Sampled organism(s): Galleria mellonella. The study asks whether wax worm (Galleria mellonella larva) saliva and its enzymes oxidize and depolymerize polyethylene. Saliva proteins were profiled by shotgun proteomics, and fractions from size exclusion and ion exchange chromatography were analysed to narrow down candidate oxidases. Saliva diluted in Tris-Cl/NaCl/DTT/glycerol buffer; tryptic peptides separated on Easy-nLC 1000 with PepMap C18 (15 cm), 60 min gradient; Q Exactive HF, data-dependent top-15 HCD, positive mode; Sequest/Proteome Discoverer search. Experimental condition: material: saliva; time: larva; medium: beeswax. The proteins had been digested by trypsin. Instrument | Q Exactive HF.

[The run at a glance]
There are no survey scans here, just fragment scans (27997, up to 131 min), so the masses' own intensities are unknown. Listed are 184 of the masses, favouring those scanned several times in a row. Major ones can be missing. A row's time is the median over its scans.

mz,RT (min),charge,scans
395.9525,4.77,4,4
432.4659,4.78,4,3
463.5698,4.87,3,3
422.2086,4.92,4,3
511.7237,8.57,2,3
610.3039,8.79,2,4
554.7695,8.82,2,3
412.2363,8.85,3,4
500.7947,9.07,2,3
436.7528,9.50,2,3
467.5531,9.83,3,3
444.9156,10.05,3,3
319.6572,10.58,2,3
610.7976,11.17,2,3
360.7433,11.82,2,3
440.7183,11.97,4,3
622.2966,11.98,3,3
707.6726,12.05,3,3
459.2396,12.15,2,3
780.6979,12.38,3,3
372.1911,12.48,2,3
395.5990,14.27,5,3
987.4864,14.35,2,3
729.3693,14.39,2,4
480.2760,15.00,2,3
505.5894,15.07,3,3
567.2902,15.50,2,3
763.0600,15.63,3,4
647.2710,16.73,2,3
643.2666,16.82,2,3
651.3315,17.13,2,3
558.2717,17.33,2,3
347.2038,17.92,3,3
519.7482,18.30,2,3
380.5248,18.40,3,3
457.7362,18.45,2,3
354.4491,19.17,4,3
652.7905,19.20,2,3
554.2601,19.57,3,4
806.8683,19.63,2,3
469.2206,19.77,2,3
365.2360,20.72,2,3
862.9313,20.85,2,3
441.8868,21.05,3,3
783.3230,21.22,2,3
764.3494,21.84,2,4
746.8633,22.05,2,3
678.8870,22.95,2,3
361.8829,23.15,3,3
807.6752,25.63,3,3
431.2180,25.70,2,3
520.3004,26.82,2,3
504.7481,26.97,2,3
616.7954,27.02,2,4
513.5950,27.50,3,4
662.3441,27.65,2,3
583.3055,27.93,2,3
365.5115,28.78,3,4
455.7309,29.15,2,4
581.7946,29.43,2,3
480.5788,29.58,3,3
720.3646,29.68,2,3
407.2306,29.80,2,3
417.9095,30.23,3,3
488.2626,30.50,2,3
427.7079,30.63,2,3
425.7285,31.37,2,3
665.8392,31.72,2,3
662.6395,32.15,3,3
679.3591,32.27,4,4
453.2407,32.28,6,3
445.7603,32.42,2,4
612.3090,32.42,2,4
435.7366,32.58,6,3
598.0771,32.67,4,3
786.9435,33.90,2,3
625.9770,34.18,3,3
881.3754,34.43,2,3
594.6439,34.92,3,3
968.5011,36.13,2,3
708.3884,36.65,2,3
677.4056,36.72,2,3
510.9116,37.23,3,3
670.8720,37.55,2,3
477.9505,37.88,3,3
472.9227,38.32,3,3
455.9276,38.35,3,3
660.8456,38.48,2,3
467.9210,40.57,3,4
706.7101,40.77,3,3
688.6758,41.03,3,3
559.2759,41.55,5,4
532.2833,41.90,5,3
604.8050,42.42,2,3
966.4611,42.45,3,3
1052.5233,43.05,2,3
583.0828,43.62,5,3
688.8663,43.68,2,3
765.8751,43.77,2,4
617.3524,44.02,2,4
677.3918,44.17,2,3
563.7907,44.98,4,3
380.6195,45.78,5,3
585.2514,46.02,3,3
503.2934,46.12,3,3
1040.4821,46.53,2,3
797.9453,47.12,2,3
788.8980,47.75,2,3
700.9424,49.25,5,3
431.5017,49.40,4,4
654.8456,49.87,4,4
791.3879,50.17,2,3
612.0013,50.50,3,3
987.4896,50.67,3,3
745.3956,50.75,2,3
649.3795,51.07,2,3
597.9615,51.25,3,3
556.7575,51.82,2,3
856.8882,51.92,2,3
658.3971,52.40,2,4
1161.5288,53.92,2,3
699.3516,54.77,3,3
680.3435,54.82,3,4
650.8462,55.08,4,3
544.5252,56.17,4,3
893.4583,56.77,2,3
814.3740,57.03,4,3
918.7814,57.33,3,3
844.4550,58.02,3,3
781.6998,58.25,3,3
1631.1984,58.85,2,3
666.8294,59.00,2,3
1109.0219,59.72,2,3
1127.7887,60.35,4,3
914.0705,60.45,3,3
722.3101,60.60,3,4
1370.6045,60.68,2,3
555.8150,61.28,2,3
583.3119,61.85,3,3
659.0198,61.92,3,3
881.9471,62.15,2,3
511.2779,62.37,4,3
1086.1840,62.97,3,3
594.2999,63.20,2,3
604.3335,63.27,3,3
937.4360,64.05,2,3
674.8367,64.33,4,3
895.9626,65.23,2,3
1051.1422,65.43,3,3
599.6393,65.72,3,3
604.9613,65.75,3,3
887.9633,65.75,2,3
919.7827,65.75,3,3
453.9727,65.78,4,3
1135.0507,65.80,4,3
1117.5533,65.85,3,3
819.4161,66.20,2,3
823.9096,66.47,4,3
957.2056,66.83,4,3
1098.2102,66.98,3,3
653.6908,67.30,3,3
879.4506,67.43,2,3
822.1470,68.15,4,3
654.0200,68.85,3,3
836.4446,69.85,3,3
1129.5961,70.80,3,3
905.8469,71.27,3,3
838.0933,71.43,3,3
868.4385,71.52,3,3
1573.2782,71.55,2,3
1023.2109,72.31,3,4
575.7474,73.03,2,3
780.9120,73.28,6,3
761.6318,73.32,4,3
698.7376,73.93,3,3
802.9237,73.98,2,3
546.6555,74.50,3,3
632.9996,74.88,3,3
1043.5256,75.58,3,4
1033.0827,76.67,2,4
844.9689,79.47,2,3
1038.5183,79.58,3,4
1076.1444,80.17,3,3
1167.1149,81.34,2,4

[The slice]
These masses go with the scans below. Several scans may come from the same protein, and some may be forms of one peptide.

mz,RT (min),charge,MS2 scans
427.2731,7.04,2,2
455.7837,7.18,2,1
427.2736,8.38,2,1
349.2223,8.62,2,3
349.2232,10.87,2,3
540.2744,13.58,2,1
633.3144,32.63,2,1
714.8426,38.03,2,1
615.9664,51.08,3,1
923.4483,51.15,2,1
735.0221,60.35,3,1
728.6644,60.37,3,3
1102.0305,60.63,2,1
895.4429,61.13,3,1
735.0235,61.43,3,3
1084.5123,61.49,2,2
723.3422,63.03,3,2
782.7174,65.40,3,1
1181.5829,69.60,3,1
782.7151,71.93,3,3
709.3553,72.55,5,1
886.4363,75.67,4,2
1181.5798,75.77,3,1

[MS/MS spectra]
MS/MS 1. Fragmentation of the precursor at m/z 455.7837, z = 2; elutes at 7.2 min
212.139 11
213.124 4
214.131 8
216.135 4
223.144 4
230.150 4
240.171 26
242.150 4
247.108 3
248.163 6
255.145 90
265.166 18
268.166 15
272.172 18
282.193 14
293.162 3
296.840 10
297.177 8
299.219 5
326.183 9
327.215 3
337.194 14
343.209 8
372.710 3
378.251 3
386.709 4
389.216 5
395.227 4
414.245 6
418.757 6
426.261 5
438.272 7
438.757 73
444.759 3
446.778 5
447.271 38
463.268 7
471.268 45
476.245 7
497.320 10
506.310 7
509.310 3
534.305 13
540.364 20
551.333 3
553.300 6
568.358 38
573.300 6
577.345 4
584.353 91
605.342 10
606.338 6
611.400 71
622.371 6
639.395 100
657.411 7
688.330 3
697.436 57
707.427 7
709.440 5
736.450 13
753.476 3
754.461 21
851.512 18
Annotation: 214.131: b1, 242.150: int(LGA), 255.145: y2-NH3, 272.172: y2, 299.219: a2, 326.183: y3-NH3, 327.215: b2, 343.209: y3, 414.245: y4, 446.778: parent-H2O 2+, 447.271: parent-NH3 2+, 471.268: y5, 497.320: b4, 540.364: a5, 551.333: b5-NH3, 568.358: b5, 584.353: y6, 611.400: a6, 622.371: b6-NH3, 639.395: b6, 697.436: y7, 736.450: b7
Suggested sequence: [+57.0215]-RILGAAPR [high]
From: Arylphorin-like (LOC113516215, A0ABM3N0F0)

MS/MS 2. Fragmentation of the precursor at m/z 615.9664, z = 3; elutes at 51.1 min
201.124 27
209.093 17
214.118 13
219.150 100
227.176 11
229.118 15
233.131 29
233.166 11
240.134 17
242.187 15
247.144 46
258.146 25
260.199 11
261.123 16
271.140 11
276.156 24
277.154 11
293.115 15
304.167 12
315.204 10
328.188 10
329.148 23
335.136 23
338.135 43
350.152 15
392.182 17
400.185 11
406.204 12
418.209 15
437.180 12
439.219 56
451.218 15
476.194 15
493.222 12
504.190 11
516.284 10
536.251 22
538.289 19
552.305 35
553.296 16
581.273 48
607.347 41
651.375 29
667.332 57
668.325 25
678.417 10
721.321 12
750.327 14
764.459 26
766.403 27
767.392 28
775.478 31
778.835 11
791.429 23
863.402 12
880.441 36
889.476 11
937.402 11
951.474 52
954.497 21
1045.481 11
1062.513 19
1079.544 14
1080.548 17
Annotation: 201.124: int(DL-CO), 214.118: int(NV), 219.150: a2, 229.118: int(DL), 247.144: b2, 258.146: y2-H2O, 271.140: int(VGN), 276.156: y2, 277.154: int(LY), 293.115: int(YE), 304.167: b3, 328.188: int(VDL), 329.148: int(NVD), 335.136: int(GNY), 350.152: int(YW), 392.182: int(DLY), 400.185: int(ANVD), 418.209: b4, 439.219: y3, 552.305: y4, 581.273: b5, 667.332: y5, 750.327: b6-NH3, 766.403: y6, 880.441: y7, 951.474: y8, 1062.513: y9-NH3, 1079.544: y9, 1080.548: y9 iso1
Suggested sequence: FVGNYWQANVDLYEK [very high]
From: Arylphorin-like (LOC113516215, A0ABM3N0F0)

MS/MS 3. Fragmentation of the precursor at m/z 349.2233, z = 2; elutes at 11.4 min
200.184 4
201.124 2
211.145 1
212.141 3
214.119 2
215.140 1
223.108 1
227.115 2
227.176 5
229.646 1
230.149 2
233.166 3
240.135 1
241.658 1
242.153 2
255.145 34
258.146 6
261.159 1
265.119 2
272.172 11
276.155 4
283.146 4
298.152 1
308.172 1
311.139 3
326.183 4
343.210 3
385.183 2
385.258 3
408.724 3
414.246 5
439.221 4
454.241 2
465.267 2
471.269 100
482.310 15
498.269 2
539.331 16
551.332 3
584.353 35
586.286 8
Against scan 1, this peptide measures about 213.12 Da lighter. The peaks in common include scan 1's y2, y3, y4, y5 and y6.
Annotation: 227.176: b2, 240.135: int(AAP), 242.153: int(LGA), 255.145: y2-NH3, 272.172: y2, 326.183: y3-NH3, 343.210: y3, 414.246: y4, 454.241: y5-NH3, 471.269: y5, 584.353: y6
Suggested sequence: ILGAAPR [very high]
From: Arylphorin-like (LOC113516215, A0ABM3N0F0)

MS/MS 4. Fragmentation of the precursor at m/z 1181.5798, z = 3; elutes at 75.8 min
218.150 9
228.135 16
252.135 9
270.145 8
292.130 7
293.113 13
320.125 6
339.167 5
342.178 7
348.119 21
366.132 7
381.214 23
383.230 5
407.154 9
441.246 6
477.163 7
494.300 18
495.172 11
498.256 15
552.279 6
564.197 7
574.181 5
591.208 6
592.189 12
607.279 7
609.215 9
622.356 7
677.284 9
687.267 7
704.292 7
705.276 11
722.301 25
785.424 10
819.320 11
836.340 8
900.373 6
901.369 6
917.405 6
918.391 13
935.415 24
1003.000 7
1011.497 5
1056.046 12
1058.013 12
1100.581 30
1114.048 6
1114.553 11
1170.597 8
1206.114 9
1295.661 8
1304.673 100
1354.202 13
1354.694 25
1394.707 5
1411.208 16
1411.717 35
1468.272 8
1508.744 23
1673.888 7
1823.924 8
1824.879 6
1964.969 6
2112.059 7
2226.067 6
Annotation: 218.150: y2, 228.135: int(NL), 252.135: int(PTA-H2O), 270.145: int(PTA), 292.130: int(YQ), 293.113: int(YE), 342.178: int(NLN), 348.119: b3-H2O, 366.132: b3, 381.214: y3, 383.230: int(PTAL), 407.154: int(YEN), 441.246: int(NLNV), 477.163: b4-H2O, 494.300: y4, 495.172: b4, 498.256: int(PTALD), 591.208: b5-H2O, 592.189: b5-NH3, 609.215: b5, 622.356: y5, 704.292: b6-H2O, 705.276: b6-NH3, 722.301: b6, 785.424: y6, 819.320: b7-NH3, 836.340: b7, 917.405: b8-H2O, 918.391: b8-NH3, 935.415: b8, 1056.046: y17 2+, 1100.581: y9, 1295.661: y22-H2O 2+, 1304.673: y22 2+, 1354.202: y23 2+, 1354.694: y11-NH3, 1411.208: y24 2+, 1411.717: y24 2+ iso1, 2226.067: y18
Suggested sequence: N[+0.9840]SYENLNVPTALDFYQTSLRDPAFYQLYAK [high]
From: Arylphorin-like (LOC113516215, A0ABM3N0F0)

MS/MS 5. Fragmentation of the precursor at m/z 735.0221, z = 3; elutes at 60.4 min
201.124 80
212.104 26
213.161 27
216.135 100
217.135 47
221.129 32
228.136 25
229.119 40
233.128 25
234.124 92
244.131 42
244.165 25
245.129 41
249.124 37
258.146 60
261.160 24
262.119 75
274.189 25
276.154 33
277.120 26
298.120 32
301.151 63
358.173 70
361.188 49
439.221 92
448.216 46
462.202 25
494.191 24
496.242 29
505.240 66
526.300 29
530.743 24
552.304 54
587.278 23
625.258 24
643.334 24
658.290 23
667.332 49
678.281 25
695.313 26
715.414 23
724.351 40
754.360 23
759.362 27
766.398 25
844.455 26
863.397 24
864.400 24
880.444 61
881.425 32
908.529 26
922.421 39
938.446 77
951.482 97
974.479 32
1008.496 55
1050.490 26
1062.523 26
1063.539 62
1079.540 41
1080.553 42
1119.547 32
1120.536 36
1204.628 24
Against scan 2, this peptide measures about 357.17 Da heavier. Shared peaks include scan 2's y2, y3, y4, y5, y6, y7, y8 and y9. Shifted by that mass: scan 2's b5 to 938.446 (b8 here).
Annotation: 216.135: a2, 244.131: b2, 258.146: y2-H2O, 276.154: y2, 358.173: b3, 361.188: int(VNF), 439.221: y3, 505.240: b4, 552.304: y4, 667.332: y5, 766.398: y6, 880.444: y7, 938.446: b8, 951.482: y8, 1062.523: y9-NH3, 1079.540: y9, 1080.553: y9 iso1
Suggested sequence: [+57.0215]-SVNFVGNYWQANVDLYEK [moderate]
From: Arylphorin-like (LOC113516215, A0ABM3N0F0), if the peptide is right

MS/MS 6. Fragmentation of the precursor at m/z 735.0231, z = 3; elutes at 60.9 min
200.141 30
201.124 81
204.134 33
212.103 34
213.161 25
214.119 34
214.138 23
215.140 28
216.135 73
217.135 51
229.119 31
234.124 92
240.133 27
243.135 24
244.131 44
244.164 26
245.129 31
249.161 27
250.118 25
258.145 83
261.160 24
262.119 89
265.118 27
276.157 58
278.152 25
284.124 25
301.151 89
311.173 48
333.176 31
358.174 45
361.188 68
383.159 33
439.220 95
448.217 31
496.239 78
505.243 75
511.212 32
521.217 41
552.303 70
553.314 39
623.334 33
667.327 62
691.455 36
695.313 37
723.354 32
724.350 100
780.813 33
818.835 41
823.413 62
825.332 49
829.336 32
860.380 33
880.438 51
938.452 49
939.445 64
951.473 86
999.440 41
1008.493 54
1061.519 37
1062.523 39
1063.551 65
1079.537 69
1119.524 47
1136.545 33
Compared with scan 2, the neutral mass is about 357.17 Da heavier. Recurring here: that scan's y2, y3, y4, y5, y7, y8 and y9. Moved by the same mass: that scan's b5 to 938.452 (b8 here).
Annotation: 216.135: a2, 244.131: b2, 258.145: y2-H2O, 276.157: y2, 358.174: b3, 361.188: int(VNF), 439.220: y3, 505.243: b4, 521.217: int(GNYW), 552.303: y4, 667.327: y5, 880.438: y7, 938.452: b8, 951.473: y8, 1061.519: y9-H2O, 1062.523: y9-NH3, 1079.537: y9
Suggested sequence: [+57.0215]-SVNFVGNYWQANVDLYEK [moderate]
From: Arylphorin-like (LOC113516215, A0ABM3N0F0), if the peptide is right

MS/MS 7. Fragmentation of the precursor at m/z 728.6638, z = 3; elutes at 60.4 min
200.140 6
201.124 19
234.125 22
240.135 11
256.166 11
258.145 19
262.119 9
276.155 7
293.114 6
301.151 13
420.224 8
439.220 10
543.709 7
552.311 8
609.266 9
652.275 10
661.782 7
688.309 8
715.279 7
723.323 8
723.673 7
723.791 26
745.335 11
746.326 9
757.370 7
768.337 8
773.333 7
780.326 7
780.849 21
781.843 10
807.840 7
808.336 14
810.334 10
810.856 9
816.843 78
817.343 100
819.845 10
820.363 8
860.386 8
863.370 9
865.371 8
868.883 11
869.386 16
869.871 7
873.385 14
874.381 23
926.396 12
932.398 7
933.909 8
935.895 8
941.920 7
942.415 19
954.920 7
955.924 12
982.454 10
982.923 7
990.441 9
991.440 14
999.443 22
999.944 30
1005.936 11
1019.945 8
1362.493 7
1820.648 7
Annotation: 258.145: y2-H2O, 276.155: y2, 301.151: b3, 439.220: y3, 552.311: y4, 652.275: y10 2+, 781.843: y12-H2O 2+, 810.334: y13-H2O 2+, 860.386: y14-NH3 2+, 868.883: y14 2+, 869.386: y14 2+ iso1, 933.909: y15-NH3 2+, 942.415: y15 2+, 990.441: y16-H2O 2+, 999.443: y16 2+, 999.944: y16 2+ iso1
Suggested sequence: SVNFVGNYWQANVDLYEK, carrying a calcium ion in place of two protons (+37.947 Da) at an undetermined site [low]
From: Arylphorin-like (LOC113516215, A0ABM3N0F0), if the peptide is right

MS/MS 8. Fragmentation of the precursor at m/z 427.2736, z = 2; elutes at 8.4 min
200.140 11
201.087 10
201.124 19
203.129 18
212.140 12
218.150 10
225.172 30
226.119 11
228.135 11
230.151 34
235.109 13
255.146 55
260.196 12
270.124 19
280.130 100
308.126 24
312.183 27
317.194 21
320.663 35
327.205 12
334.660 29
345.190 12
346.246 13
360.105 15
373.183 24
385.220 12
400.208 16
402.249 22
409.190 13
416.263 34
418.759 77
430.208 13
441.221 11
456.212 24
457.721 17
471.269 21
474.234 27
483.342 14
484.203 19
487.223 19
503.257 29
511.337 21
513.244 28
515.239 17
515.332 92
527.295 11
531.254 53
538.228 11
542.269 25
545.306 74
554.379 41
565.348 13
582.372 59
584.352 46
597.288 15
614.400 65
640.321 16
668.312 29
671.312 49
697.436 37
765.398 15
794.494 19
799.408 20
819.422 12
Against scan 1, this peptide measures about 57.02 Da lighter. The peaks in common include that scan's y5, y6 and y7. Shifted by that mass: that scan's b5 to 511.337, b6 to 582.372.
Annotation: 212.140: b4-NH3 2+, 255.146: y2-NH3, 418.759: parent-NH3 2+, 471.269: y5, 483.342: a5, 511.337: b5, 554.379: a6, 565.348: b6-NH3, 582.372: b6, 584.352: y6, 697.436: y7
Suggested sequence: RILGAAPR [very high]
From: Arylphorin-like (LOC113516215, A0ABM3N0F0)
Another precursor seems to contribute: AFGTTPVDDKETEHR/4 at m/z 426.46, with 441.221: y3, 542.269: y4, 671.312: y5, 799.408: y6

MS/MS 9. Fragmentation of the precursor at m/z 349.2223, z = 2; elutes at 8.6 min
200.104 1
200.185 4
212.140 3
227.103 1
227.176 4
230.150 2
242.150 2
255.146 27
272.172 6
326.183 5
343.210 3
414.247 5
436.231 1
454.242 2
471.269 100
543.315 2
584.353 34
The same precursor as scan 3, but 3 min earlier. Shared peaks include that scan's b2, y2, y3, y4, y5 and y6.
Annotation: 200.104: int(GAA), 227.176: b2, 242.150: int(LGA), 255.146: y2-NH3, 272.172: y2, 326.183: y3-NH3, 343.210: y3, 414.247: y4, 454.242: y5-NH3, 471.269: y5, 584.353: y6
Suggested sequence: ILGAAPR [very high]
From: Arylphorin-like (LOC113516215, A0ABM3N0F0)

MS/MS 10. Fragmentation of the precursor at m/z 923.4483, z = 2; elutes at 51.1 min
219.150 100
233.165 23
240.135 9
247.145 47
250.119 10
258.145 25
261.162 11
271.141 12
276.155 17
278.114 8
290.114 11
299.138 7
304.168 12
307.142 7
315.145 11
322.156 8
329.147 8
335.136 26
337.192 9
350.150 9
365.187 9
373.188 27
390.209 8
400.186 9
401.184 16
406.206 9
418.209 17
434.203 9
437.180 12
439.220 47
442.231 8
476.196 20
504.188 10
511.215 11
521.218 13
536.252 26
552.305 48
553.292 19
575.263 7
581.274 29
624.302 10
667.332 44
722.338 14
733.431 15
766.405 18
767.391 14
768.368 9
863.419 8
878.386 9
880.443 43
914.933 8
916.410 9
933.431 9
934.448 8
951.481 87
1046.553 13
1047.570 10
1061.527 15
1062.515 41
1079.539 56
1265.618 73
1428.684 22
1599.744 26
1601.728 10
Same neutral mass as scan 2, at another charge and at about the same time. Recurring here: that scan's y2, y3, y4, y5, y6, y7, y8 and y9.
Annotation: 219.150: a2, 247.145: b2, 250.119: int(NY-CO), 258.145: y2-H2O, 271.141: int(VGN), 276.155: y2, 278.114: int(NY), 304.168: b3, 315.145: int(WQ), 322.156: int(YW-CO), 329.147: int(NVD), 335.136: int(GNY), 350.150: int(YW), 400.186: int(ANVD), 401.184: b4-NH3, 418.209: b4, 434.203: int(VGNY), 439.220: y3, 442.231: int(NVDL), 521.218: int(GNYW), 552.305: y4, 581.274: b5, 624.302: y10-H2O 2+, 667.332: y5, 766.405: y6, 863.419: y7-NH3, 878.386: b7-NH3, 880.443: y7, 914.933: parent-NH3 2+, 934.448: y8-NH3, 951.481: y8, 1061.527: y9-H2O, 1062.515: y9-NH3, 1079.539: y9, 1265.618: y10, 1428.684: y11, 1599.744: y13
Suggested sequence: FVGNYWQANVDLYEK [very high]
From: Arylphorin-like (LOC113516215, A0ABM3N0F0)

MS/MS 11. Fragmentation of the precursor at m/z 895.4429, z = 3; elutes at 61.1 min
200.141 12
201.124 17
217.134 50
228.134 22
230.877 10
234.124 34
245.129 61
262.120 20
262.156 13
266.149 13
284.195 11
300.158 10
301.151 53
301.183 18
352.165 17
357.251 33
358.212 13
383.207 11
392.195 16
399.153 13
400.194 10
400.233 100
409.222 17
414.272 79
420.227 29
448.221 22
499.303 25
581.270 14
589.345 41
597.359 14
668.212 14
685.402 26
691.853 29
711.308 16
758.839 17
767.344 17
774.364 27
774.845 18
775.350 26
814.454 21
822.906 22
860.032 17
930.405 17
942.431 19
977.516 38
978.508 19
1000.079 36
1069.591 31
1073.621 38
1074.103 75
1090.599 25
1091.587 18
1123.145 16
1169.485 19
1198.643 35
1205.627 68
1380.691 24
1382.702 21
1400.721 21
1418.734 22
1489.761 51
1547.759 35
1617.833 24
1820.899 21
Annotation: 301.151: b3, 383.207: y3-NH3, 400.233: y3, 420.227: a4, 448.221: b4, 499.303: y4, 685.402: y5, 814.454: y6, 977.516: y7, 1090.599: y8, 1205.627: y9, 1400.721: y11-H2O, 1418.734: y11, 1489.761: y12, 1617.833: y13
Suggested sequence: SVNFVGNYWQANVDLYEK[+58.0055]VPQR [moderate]
From: Arylphorin-like (LOC113516215, A0ABM3N0F0), if the peptide is right

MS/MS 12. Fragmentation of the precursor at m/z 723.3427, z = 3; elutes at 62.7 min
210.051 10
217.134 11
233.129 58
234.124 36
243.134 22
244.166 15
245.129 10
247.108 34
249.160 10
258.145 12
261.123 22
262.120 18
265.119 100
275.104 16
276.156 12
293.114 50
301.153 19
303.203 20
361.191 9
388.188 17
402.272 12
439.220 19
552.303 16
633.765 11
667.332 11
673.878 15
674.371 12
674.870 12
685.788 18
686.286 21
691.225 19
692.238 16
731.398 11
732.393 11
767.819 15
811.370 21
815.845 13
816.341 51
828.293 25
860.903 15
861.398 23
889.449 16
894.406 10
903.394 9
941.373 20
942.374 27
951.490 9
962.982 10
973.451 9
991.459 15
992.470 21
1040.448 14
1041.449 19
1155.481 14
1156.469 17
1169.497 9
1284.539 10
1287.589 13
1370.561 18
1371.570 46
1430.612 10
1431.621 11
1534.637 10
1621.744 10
Annotation: no ion series assigned
Suggested sequence: no confident match

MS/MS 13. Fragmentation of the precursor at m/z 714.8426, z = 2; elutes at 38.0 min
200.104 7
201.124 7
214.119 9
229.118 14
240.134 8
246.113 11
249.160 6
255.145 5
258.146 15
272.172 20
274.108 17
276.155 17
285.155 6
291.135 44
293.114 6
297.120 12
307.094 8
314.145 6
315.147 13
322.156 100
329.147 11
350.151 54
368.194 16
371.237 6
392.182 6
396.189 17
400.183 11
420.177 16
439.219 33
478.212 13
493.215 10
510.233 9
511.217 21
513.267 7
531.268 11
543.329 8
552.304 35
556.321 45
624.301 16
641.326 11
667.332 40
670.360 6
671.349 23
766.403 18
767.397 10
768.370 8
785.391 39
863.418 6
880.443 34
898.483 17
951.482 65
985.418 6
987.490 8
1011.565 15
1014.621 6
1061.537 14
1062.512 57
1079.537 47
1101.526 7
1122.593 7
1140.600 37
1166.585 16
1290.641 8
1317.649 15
Compared with scan 2, this peptide measures about 417.21 Da lighter. The peaks in common include that scan's y2, y3, y4, y5, y6, y7, y8 and y9.
Annotation: 200.104: int(QA), 201.124: int(DL-CO), 214.119: int(NV), 229.118: int(DL), 258.146: y2-H2O, 276.155: y2, 285.155: int(ANV), 293.114: int(YE), 314.145: int(QAN), 315.147: int(WQ), 322.156: a2, 329.147: int(NVD), 350.151: b2, 392.182: int(DLY), 400.183: int(ANVD), 439.219: y3, 478.212: b3, 531.268: y9-H2O 2+, 552.304: y4, 667.332: y5, 766.403: y6, 863.418: y7-NH3, 880.443: y7, 951.482: y8, 1061.537: y9-H2O, 1062.512: y9-NH3, 1079.537: y9
Suggested sequence: YWQANVDLYEK [very high]
From: Arylphorin-like (LOC113516215, A0ABM3N0F0)

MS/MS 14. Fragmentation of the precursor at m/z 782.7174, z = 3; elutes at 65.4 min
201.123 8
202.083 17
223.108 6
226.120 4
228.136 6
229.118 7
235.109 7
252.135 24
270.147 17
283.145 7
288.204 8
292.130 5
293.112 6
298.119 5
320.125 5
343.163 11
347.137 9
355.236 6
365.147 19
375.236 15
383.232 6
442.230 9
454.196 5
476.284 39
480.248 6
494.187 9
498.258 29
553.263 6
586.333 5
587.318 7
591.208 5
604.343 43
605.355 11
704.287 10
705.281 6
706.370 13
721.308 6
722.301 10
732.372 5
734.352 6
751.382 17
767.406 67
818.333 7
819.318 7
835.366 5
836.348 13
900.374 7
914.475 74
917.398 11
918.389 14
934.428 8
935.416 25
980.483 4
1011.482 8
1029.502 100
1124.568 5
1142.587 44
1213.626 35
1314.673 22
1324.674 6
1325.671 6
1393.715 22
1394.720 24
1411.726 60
Compared with scan 4, this peptide measures about 1196.59 Da lighter. Recurring here: that scan's b6, b7 and b8. Moved by the same mass, divided by the ion's charge: that scan's y18 to 1029.502 (y8 here), y22 2+ to 706.370 (y12 2+ here).
Annotation: 201.123: int(SL), 202.083: b2, 228.136: int(LN), 229.118: int(N[+0.9840]L), 252.135: int(PTA-H2O), 270.147: int(PTA), 288.204: y2, 292.130: int(YQ), 293.112: int(YE), 343.163: int(N[+0.9840]LN), 347.137: b3-H2O, 365.147: b3, 375.236: y3, 383.232: int(PTAL), 442.230: int(N[+0.9840]LNV), 476.284: y4, 494.187: b4, 498.258: int(PTALD), 586.333: y5-H2O, 587.318: y5-NH3, 591.208: b5-H2O, 604.343: y5, 704.287: b6-H2O, 705.281: b6-NH3, 706.370: y12 2+, 722.301: b6, 767.406: y6, 818.333: b7-H2O, 819.318: b7-NH3, 836.348: b7, 914.475: y7, 917.398: b8-H2O, 918.389: b8-NH3, 935.416: b8, 1029.502: y8, 1124.568: y9-H2O, 1142.587: y9, 1213.626: y10, 1314.673: y11, 1393.715: y12-H2O, 1394.720: y12-H2O iso1, 1411.726: y12
Suggested sequence: NSYEN[+0.9840]LNVPTALDFYQTSLR [moderate]; or NSYENLN[+0.9840]VPTALDFYQTSLR [very low]
The doubt is over which residue is modified.
From: Arylphorin-like (LOC113516215, A0ABM3N0F0)

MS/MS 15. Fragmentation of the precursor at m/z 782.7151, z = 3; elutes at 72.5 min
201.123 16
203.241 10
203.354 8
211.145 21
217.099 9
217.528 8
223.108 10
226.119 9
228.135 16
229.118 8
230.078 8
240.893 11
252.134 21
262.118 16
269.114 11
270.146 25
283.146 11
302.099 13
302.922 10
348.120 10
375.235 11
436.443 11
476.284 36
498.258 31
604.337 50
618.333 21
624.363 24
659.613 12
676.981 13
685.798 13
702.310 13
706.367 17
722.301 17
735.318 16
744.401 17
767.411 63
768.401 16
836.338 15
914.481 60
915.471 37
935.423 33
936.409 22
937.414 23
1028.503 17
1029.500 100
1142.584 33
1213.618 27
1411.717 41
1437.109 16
Relative to scan 4, this peptide measures about 1196.59 Da lighter. Shared peaks include scan 4's b6, b7 and b8. Shifted by that mass, divided by the ion's charge: that scan's y22 2+ to 706.367 (y12 2+ here).
Annotation: 201.123: int(SL), 228.135: int(NL), 229.118: int(LD), 252.134: int(PTA-H2O), 270.146: int(PTA), 348.120: b3-H2O, 375.235: y3, 476.284: y4, 498.258: int(PTALD), 604.337: y5, 706.367: y12 2+, 722.301: b6, 767.411: y6, 836.338: b7, 914.481: y7, 935.423: b8, 1029.500: y8, 1142.584: y9, 1213.618: y10, 1411.717: y12
Suggested sequence: N[+0.9840]SYENLNVPTALDFYQTSLR [moderate]; or NSYEN[+0.9840]LNVPTALDFYQTSLR [very low]
The doubt is over which residue is modified.
From: Arylphorin-like (LOC113516215, A0ABM3N0F0)

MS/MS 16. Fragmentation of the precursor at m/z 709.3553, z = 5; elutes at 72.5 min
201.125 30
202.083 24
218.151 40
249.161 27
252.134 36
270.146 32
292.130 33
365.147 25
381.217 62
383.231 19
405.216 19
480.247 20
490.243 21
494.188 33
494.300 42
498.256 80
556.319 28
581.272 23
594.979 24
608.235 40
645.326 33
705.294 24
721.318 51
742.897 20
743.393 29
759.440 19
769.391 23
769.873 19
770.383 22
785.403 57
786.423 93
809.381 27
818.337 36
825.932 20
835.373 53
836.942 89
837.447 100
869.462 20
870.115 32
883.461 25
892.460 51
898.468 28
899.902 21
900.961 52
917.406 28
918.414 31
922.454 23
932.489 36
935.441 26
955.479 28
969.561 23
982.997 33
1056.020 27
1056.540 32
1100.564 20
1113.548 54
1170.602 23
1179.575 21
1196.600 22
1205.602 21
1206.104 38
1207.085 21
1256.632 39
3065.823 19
Annotation: 201.125: y2-NH3, 202.083: b2, 218.151: y2, 252.134: int(PTA-H2O), 270.146: int(PTA), 292.130: int(YQ), 365.147: b3, 381.217: y3, 383.231: int(PTAL), 405.216: int(YQL), 494.188: b4, 494.300: y4, 498.256: int(PTALD), 608.235: b5, 645.326: int(PTALDF), 721.318: b6, 742.897: y12 2+, 743.393: y12 2+ iso1, 786.423: y13 2+, 818.337: b7-NH3, 835.373: b7, 836.942: y14 2+, 837.447: y14 2+ iso1, 870.115: y22 3+, 892.460: y15-NH3 2+, 900.961: y15 2+, 917.406: b8-NH3, 918.414: b8-NH3 iso1, 932.489: y7, 1056.020: y17 2+, 1100.564: y9, 1113.548: y18 2+, 1196.600: y20-H2O 2+, 1205.602: y20 2+, 1206.104: y20 2+ iso1
Suggested sequence: NSYENLNVPTALDFYQTSLRDPAFYQLYAK via the M+1 peak [very high]
From: Arylphorin-like (LOC113516215, A0ABM3N0F0)

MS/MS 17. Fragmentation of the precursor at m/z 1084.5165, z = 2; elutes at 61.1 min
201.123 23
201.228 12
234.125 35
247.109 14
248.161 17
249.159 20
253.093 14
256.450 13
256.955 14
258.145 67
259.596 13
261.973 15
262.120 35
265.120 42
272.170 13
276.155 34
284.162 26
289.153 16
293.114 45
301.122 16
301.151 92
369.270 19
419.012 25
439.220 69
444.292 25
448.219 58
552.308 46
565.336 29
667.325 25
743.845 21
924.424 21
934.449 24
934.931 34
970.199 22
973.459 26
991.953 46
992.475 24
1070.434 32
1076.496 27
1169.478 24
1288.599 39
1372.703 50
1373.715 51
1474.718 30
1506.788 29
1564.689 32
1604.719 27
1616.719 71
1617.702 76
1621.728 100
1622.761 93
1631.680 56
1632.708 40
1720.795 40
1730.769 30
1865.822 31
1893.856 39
Annotation: 258.145: y2-H2O, 276.155: y2, 301.151: b3, 439.220: y3, 448.219: b4, 552.308: y4, 973.459: y8, 1564.689: y12, 1616.719: b14, 1621.728: y13, 1720.795: y14
Suggested sequence: SVNFVGNYWQANVDLYEK with a sodium ion in place of a proton (+21.982 Da); the site is not settled [low]
From: Arylphorin-like (LOC113516215, A0ABM3N0F0), if the peptide is right

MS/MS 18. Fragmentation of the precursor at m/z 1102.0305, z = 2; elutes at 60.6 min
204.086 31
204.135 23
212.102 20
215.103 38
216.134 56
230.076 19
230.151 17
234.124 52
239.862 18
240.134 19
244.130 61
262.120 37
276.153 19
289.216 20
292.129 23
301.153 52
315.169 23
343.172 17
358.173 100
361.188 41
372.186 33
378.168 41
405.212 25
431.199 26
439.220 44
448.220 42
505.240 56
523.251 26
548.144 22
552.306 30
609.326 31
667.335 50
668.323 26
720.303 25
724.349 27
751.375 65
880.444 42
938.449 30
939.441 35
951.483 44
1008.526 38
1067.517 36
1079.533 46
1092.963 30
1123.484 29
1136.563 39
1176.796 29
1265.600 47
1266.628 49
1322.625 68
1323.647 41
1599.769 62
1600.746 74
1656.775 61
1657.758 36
Relative to scan 10, this peptide measures about 357.16 Da heavier. Recurring here: scan 10's y3, y4, y5, y7, y8, y9, y10 and y13. Shifted by that mass: that scan's b5 to 938.449 (b8 here).
Annotation: 216.134: a2, 244.130: b2, 276.153: y2, 358.173: b3, 361.188: int(VNF), 439.220: y3, 505.240: b4, 552.306: y4, 667.335: y5, 880.444: y7, 938.449: b8, 951.483: y8, 1079.533: y9, 1265.600: y10, 1599.769: y13
Suggested sequence: [+57.0215]-SVNFVGNYWQANVDLYEK [moderate]
From: Arylphorin-like (LOC113516215, A0ABM3N0F0), if the peptide is right

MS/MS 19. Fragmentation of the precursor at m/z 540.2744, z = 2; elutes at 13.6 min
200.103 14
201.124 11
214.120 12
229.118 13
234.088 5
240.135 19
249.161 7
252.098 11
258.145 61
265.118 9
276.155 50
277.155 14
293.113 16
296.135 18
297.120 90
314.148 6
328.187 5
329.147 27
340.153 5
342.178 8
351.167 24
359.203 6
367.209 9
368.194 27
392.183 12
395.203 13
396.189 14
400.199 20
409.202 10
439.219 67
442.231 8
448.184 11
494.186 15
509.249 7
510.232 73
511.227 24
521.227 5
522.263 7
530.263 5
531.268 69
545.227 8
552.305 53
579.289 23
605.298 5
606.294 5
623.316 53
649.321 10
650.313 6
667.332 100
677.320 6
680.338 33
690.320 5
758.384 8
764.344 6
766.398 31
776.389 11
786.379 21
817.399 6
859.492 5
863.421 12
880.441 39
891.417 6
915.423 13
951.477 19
Against scan 13, this peptide measures about 349.14 Da lighter. The peaks in common include scan 13's y2, y3, y4, y5, y6, y7 and y8.
Annotation: 200.103: b2, 201.124: int(DL-CO), 214.120: int(NV), 229.118: int(DL), 249.161: int(LY-CO), 258.145: y2-H2O, 265.118: int(YE-CO), 276.155: y2, 277.155: int(LY), 293.113: int(YE), 296.135: b3-H2O, 297.120: b3-NH3, 314.148: b3, 328.187: int(VDL), 329.147: int(NVD), 392.183: int(DLY), 395.203: b4-H2O, 396.189: b4-NH3, 439.219: y3, 442.231: int(NVDL), 510.232: b5-H2O, 521.227: int(DLYE), 531.268: parent-H2O 2+, 552.305: y4, 623.316: b6-H2O, 649.321: y5-H2O, 667.332: y5, 766.398: y6, 786.379: b7-H2O, 863.421: y7-NH3, 880.441: y7, 915.423: b8-H2O, 951.477: y8
Suggested sequence: QANVDLYEK [very high]
From: Arylphorin-like (LOC113516215, A0ABM3N0F0)

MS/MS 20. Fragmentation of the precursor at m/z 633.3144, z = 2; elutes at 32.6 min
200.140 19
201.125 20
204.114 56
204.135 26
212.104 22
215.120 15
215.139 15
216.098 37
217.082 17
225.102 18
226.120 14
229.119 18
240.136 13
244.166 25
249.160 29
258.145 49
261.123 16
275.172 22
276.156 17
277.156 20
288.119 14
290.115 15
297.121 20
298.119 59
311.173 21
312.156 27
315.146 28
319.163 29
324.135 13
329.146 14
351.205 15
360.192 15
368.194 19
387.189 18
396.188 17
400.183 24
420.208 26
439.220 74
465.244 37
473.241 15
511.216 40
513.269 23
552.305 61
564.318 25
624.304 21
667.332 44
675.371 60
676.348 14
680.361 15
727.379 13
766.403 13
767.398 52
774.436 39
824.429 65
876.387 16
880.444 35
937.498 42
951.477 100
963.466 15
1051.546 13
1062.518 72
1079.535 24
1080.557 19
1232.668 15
Compared with scan 13, the neutral mass is about 163.06 Da lighter. Shared peaks include that scan's y2, y3, y4, y5, y6, y7, y8 and y9.
Annotation: 258.145: y2-H2O, 276.156: y2, 298.119: b2-NH3, 315.146: b2, 329.146: int(NVD), 400.183: int(ANVD), 439.220: y3, 552.305: y4, 624.304: parent-H2O 2+, 667.332: y5, 766.403: y6, 880.444: y7, 951.477: y8, 1062.518: y9-NH3, 1079.535: y9
Suggested sequence: WQANVDLYEK [very high]
From: Arylphorin-like (LOC113516215, A0ABM3N0F0)

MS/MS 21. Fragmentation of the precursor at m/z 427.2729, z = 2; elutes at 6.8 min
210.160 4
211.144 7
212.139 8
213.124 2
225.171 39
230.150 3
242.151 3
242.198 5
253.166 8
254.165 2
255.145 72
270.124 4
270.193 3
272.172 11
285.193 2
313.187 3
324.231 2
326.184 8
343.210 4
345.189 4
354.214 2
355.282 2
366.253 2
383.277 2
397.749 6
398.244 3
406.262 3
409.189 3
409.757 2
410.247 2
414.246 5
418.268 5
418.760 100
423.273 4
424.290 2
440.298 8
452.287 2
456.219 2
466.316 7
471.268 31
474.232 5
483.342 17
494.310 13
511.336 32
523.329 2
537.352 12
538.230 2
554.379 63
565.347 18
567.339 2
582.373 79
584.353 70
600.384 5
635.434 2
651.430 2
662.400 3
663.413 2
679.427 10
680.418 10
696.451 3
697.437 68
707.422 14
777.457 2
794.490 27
The same precursor as scan 8, but 2 min earlier. Recurring here: scan 8's b5, b6, y5, y6 and y7.
Annotation: 212.139: b4-NH3 2+, 242.151: int(LGA), 242.198: a2, 253.166: b2-NH3, 255.145: y2-NH3, 270.193: b2, 272.172: y2, 313.187: int(LGAA), 326.184: y3-NH3, 343.210: y3, 355.282: a3, 366.253: b3-NH3, 383.277: b3, 414.246: y4, 418.268: parent-H2O 2+, 418.760: parent-NH3 2+, 423.273: b4-NH3, 440.298: b4, 471.268: y5, 483.342: a5, 494.310: b5-NH3, 511.336: b5, 554.379: a6, 565.347: b6-NH3, 582.373: b6, 584.353: y6, 651.430: a7, 662.400: b7-NH3, 679.427: b7, 697.437: y7
Suggested sequence: RILGAAPR [very high]
From: Arylphorin-like (LOC113516215, A0ABM3N0F0)

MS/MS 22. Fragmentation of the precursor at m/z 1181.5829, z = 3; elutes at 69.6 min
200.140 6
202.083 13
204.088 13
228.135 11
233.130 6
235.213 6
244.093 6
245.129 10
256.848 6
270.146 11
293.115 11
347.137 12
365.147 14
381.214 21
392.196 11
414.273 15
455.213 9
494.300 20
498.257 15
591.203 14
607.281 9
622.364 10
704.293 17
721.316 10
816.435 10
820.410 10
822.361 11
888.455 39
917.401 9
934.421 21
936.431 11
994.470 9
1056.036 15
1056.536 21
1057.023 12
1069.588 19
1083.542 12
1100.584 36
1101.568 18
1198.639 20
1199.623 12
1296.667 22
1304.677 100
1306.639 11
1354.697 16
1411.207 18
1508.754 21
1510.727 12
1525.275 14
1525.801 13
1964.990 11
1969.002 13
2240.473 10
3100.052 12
Annotation: 200.140: y2-H2O, 202.083: b2, 228.135: int(NL), 244.093: int(EN), 270.146: int(PTA), 293.115: int(YE), 347.137: b3-H2O, 365.147: b3, 381.214: y3, 494.300: y4, 498.257: int(PTALD), 591.203: b5-NH3, 622.364: y5, 704.293: b6-NH3, 721.316: b6, 917.401: b8-NH3, 934.421: b8, 1056.036: y17 2+, 1056.536: y17 2+ iso1, 1083.542: y9-NH3, 1100.584: y9, 1304.677: y22 2+, 1354.697: y11-NH3, 1411.207: y24 2+
Suggested sequence: NSYENLNVPTALDFYQTSLRDPAFYQLYAK via the M+1 peak [moderate]; or NSYENLNVPTALDFYQ[+0.9840]TSLRDPAFYQLYAK [very low]
The extra dalton could be deamidation or an isotope peak.
From: Arylphorin-like (LOC113516215, A0ABM3N0F0)

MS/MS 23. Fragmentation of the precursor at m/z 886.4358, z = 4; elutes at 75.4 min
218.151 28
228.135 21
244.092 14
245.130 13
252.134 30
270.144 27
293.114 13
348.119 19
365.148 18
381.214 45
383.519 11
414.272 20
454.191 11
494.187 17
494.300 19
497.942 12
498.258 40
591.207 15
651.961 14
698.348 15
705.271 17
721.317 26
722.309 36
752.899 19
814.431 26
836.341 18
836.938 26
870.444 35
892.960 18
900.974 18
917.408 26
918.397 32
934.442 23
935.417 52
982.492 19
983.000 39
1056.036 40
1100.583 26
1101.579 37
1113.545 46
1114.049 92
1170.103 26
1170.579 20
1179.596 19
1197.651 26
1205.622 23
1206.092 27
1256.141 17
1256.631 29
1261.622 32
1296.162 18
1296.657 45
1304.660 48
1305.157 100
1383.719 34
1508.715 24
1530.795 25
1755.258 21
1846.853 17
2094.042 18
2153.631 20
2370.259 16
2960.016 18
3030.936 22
The same neutral mass as scan 4, at another charge and at about the same time. A modification may sit on another residue here, which would move the fragments between the two sites. The peaks in common include that scan's b7, b8, y2, y3, y4, y9, y17 2+ and y22 2+.
Annotation: 218.151: y2, 252.134: int(PTA-H2O), 270.144: int(PTA), 348.119: b3-NH3, 365.148: b3, 381.214: y3, 494.187: b4, 494.300: y4, 498.258: int(PTALD), 591.207: b5-NH3, 721.317: b6, 836.341: b7, 836.938: y14 2+, 900.974: y15 2+, 917.408: b8-H2O, 918.397: b8-NH3, 935.417: b8, 982.492: y16 2+, 983.000: y16 2+ iso1, 1056.036: y17 2+, 1100.583: y9, 1113.545: y18 2+, 1114.049: y18 2+ iso1, 1170.103: y19 2+, 1205.622: y20 2+, 1256.141: y21 2+, 1296.162: y22-NH3 2+, 1296.657: y22-NH3 2+ iso1, 1304.660: y22 2+, 1305.157: y22 2+ iso1, 2094.042: y17-NH3
Suggested sequence: NSYENLN[+0.9840]VPTALDFYQTSLRDPAFYQLYAK [moderate]; or NSYEN[+0.9840]LNVPTALDFYQTSLRDPAFYQLYAK [very low]
The doubt is over which residue is modified.
From: Arylphorin-like (LOC113516215, A0ABM3N0F0)

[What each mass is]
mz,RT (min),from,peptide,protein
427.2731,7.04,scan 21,RILGAAPR,Arylphorin-like (A0ABM3N0F0)
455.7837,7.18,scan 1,[+57.0215]-RILGAAPR,Arylphorin-like (A0ABM3N0F0)
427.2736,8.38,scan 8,RILGAAPR,Arylphorin-like (A0ABM3N0F0)
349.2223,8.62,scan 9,ILGAAPR,Arylphorin-like (A0ABM3N0F0)
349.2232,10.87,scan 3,ILGAAPR,Arylphorin-like (A0ABM3N0F0)
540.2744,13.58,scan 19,QANVDLYEK,Arylphorin-like (A0ABM3N0F0)
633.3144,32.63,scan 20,WQANVDLYEK,Arylphorin-like (A0ABM3N0F0)
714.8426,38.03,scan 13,YWQANVDLYEK,Arylphorin-like (A0ABM3N0F0)
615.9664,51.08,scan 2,FVGNYWQANVDLYEK,Arylphorin-like (A0ABM3N0F0)
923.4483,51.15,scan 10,FVGNYWQANVDLYEK,Arylphorin-like (A0ABM3N0F0)
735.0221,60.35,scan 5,[+57.0215]-SVNFVGNYWQANVDLYEK (uncertain),"Arylphorin-like (A0ABM3N0F0), if the peptide is right"
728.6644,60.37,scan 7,SVNFVGNYWQANVDLYEK + a calcium ion in place of two protons (+37.947 Da) (site open) (only a guess),"Arylphorin-like (A0ABM3N0F0), if the peptide is right"
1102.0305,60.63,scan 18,[+57.0215]-SVNFVGNYWQANVDLYEK (uncertain),"Arylphorin-like (A0ABM3N0F0), if the peptide is right"
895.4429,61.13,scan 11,SVNFVGNYWQANVDLYEK[+58.0055]VPQR (uncertain),"Arylphorin-like (A0ABM3N0F0), if the peptide is right"
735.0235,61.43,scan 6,[+57.0215]-SVNFVGNYWQANVDLYEK (uncertain),"Arylphorin-like (A0ABM3N0F0), if the peptide is right"
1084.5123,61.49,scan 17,SVNFVGNYWQANVDLYEK with a sodium ion in place of a proton (+21.982 Da) (unlocalised) (only a guess),"Arylphorin-like (A0ABM3N0F0), if the peptide is right"
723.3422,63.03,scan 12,unknown,-
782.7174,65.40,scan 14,NSYEN[+0.9840]LNVPTALDFYQTSLR (site uncertain),Arylphorin-like (A0ABM3N0F0)
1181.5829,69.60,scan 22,NSYENLNVPTALDFYQTSLRDPAFYQLYAK via the M+1 peak (uncertain),Arylphorin-like (A0ABM3N0F0)
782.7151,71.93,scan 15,N[+0.9840]SYENLNVPTALDFYQTSLR (site uncertain),Arylphorin-like (A0ABM3N0F0)
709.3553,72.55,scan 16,NSYENLNVPTALDFYQTSLRDPAFYQLYAK via the M+1 peak,Arylphorin-like (A0ABM3N0F0)
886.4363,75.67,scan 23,NSYENLN[+0.9840]VPTALDFYQTSLRDPAFYQLYAK (site uncertain),Arylphorin-like (A0ABM3N0F0)
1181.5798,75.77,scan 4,N[+0.9840]SYENLNVPTALDFYQTSLRDPAFYQLYAK,Arylphorin-like (A0ABM3N0F0)

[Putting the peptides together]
- Scans 1, 2, 3, 4, 8, 9, 10, 13, 14, 15, 16, 19, 20, 21, 22 and 23: 8 peptides of Arylphorin-like (LOC113516215, A0ABM3N0F0). These scans cover residues 367-381 and 397-434 of its 700 residues. Scans 5, 6, 7, 11, 17 and 18 may belong here too.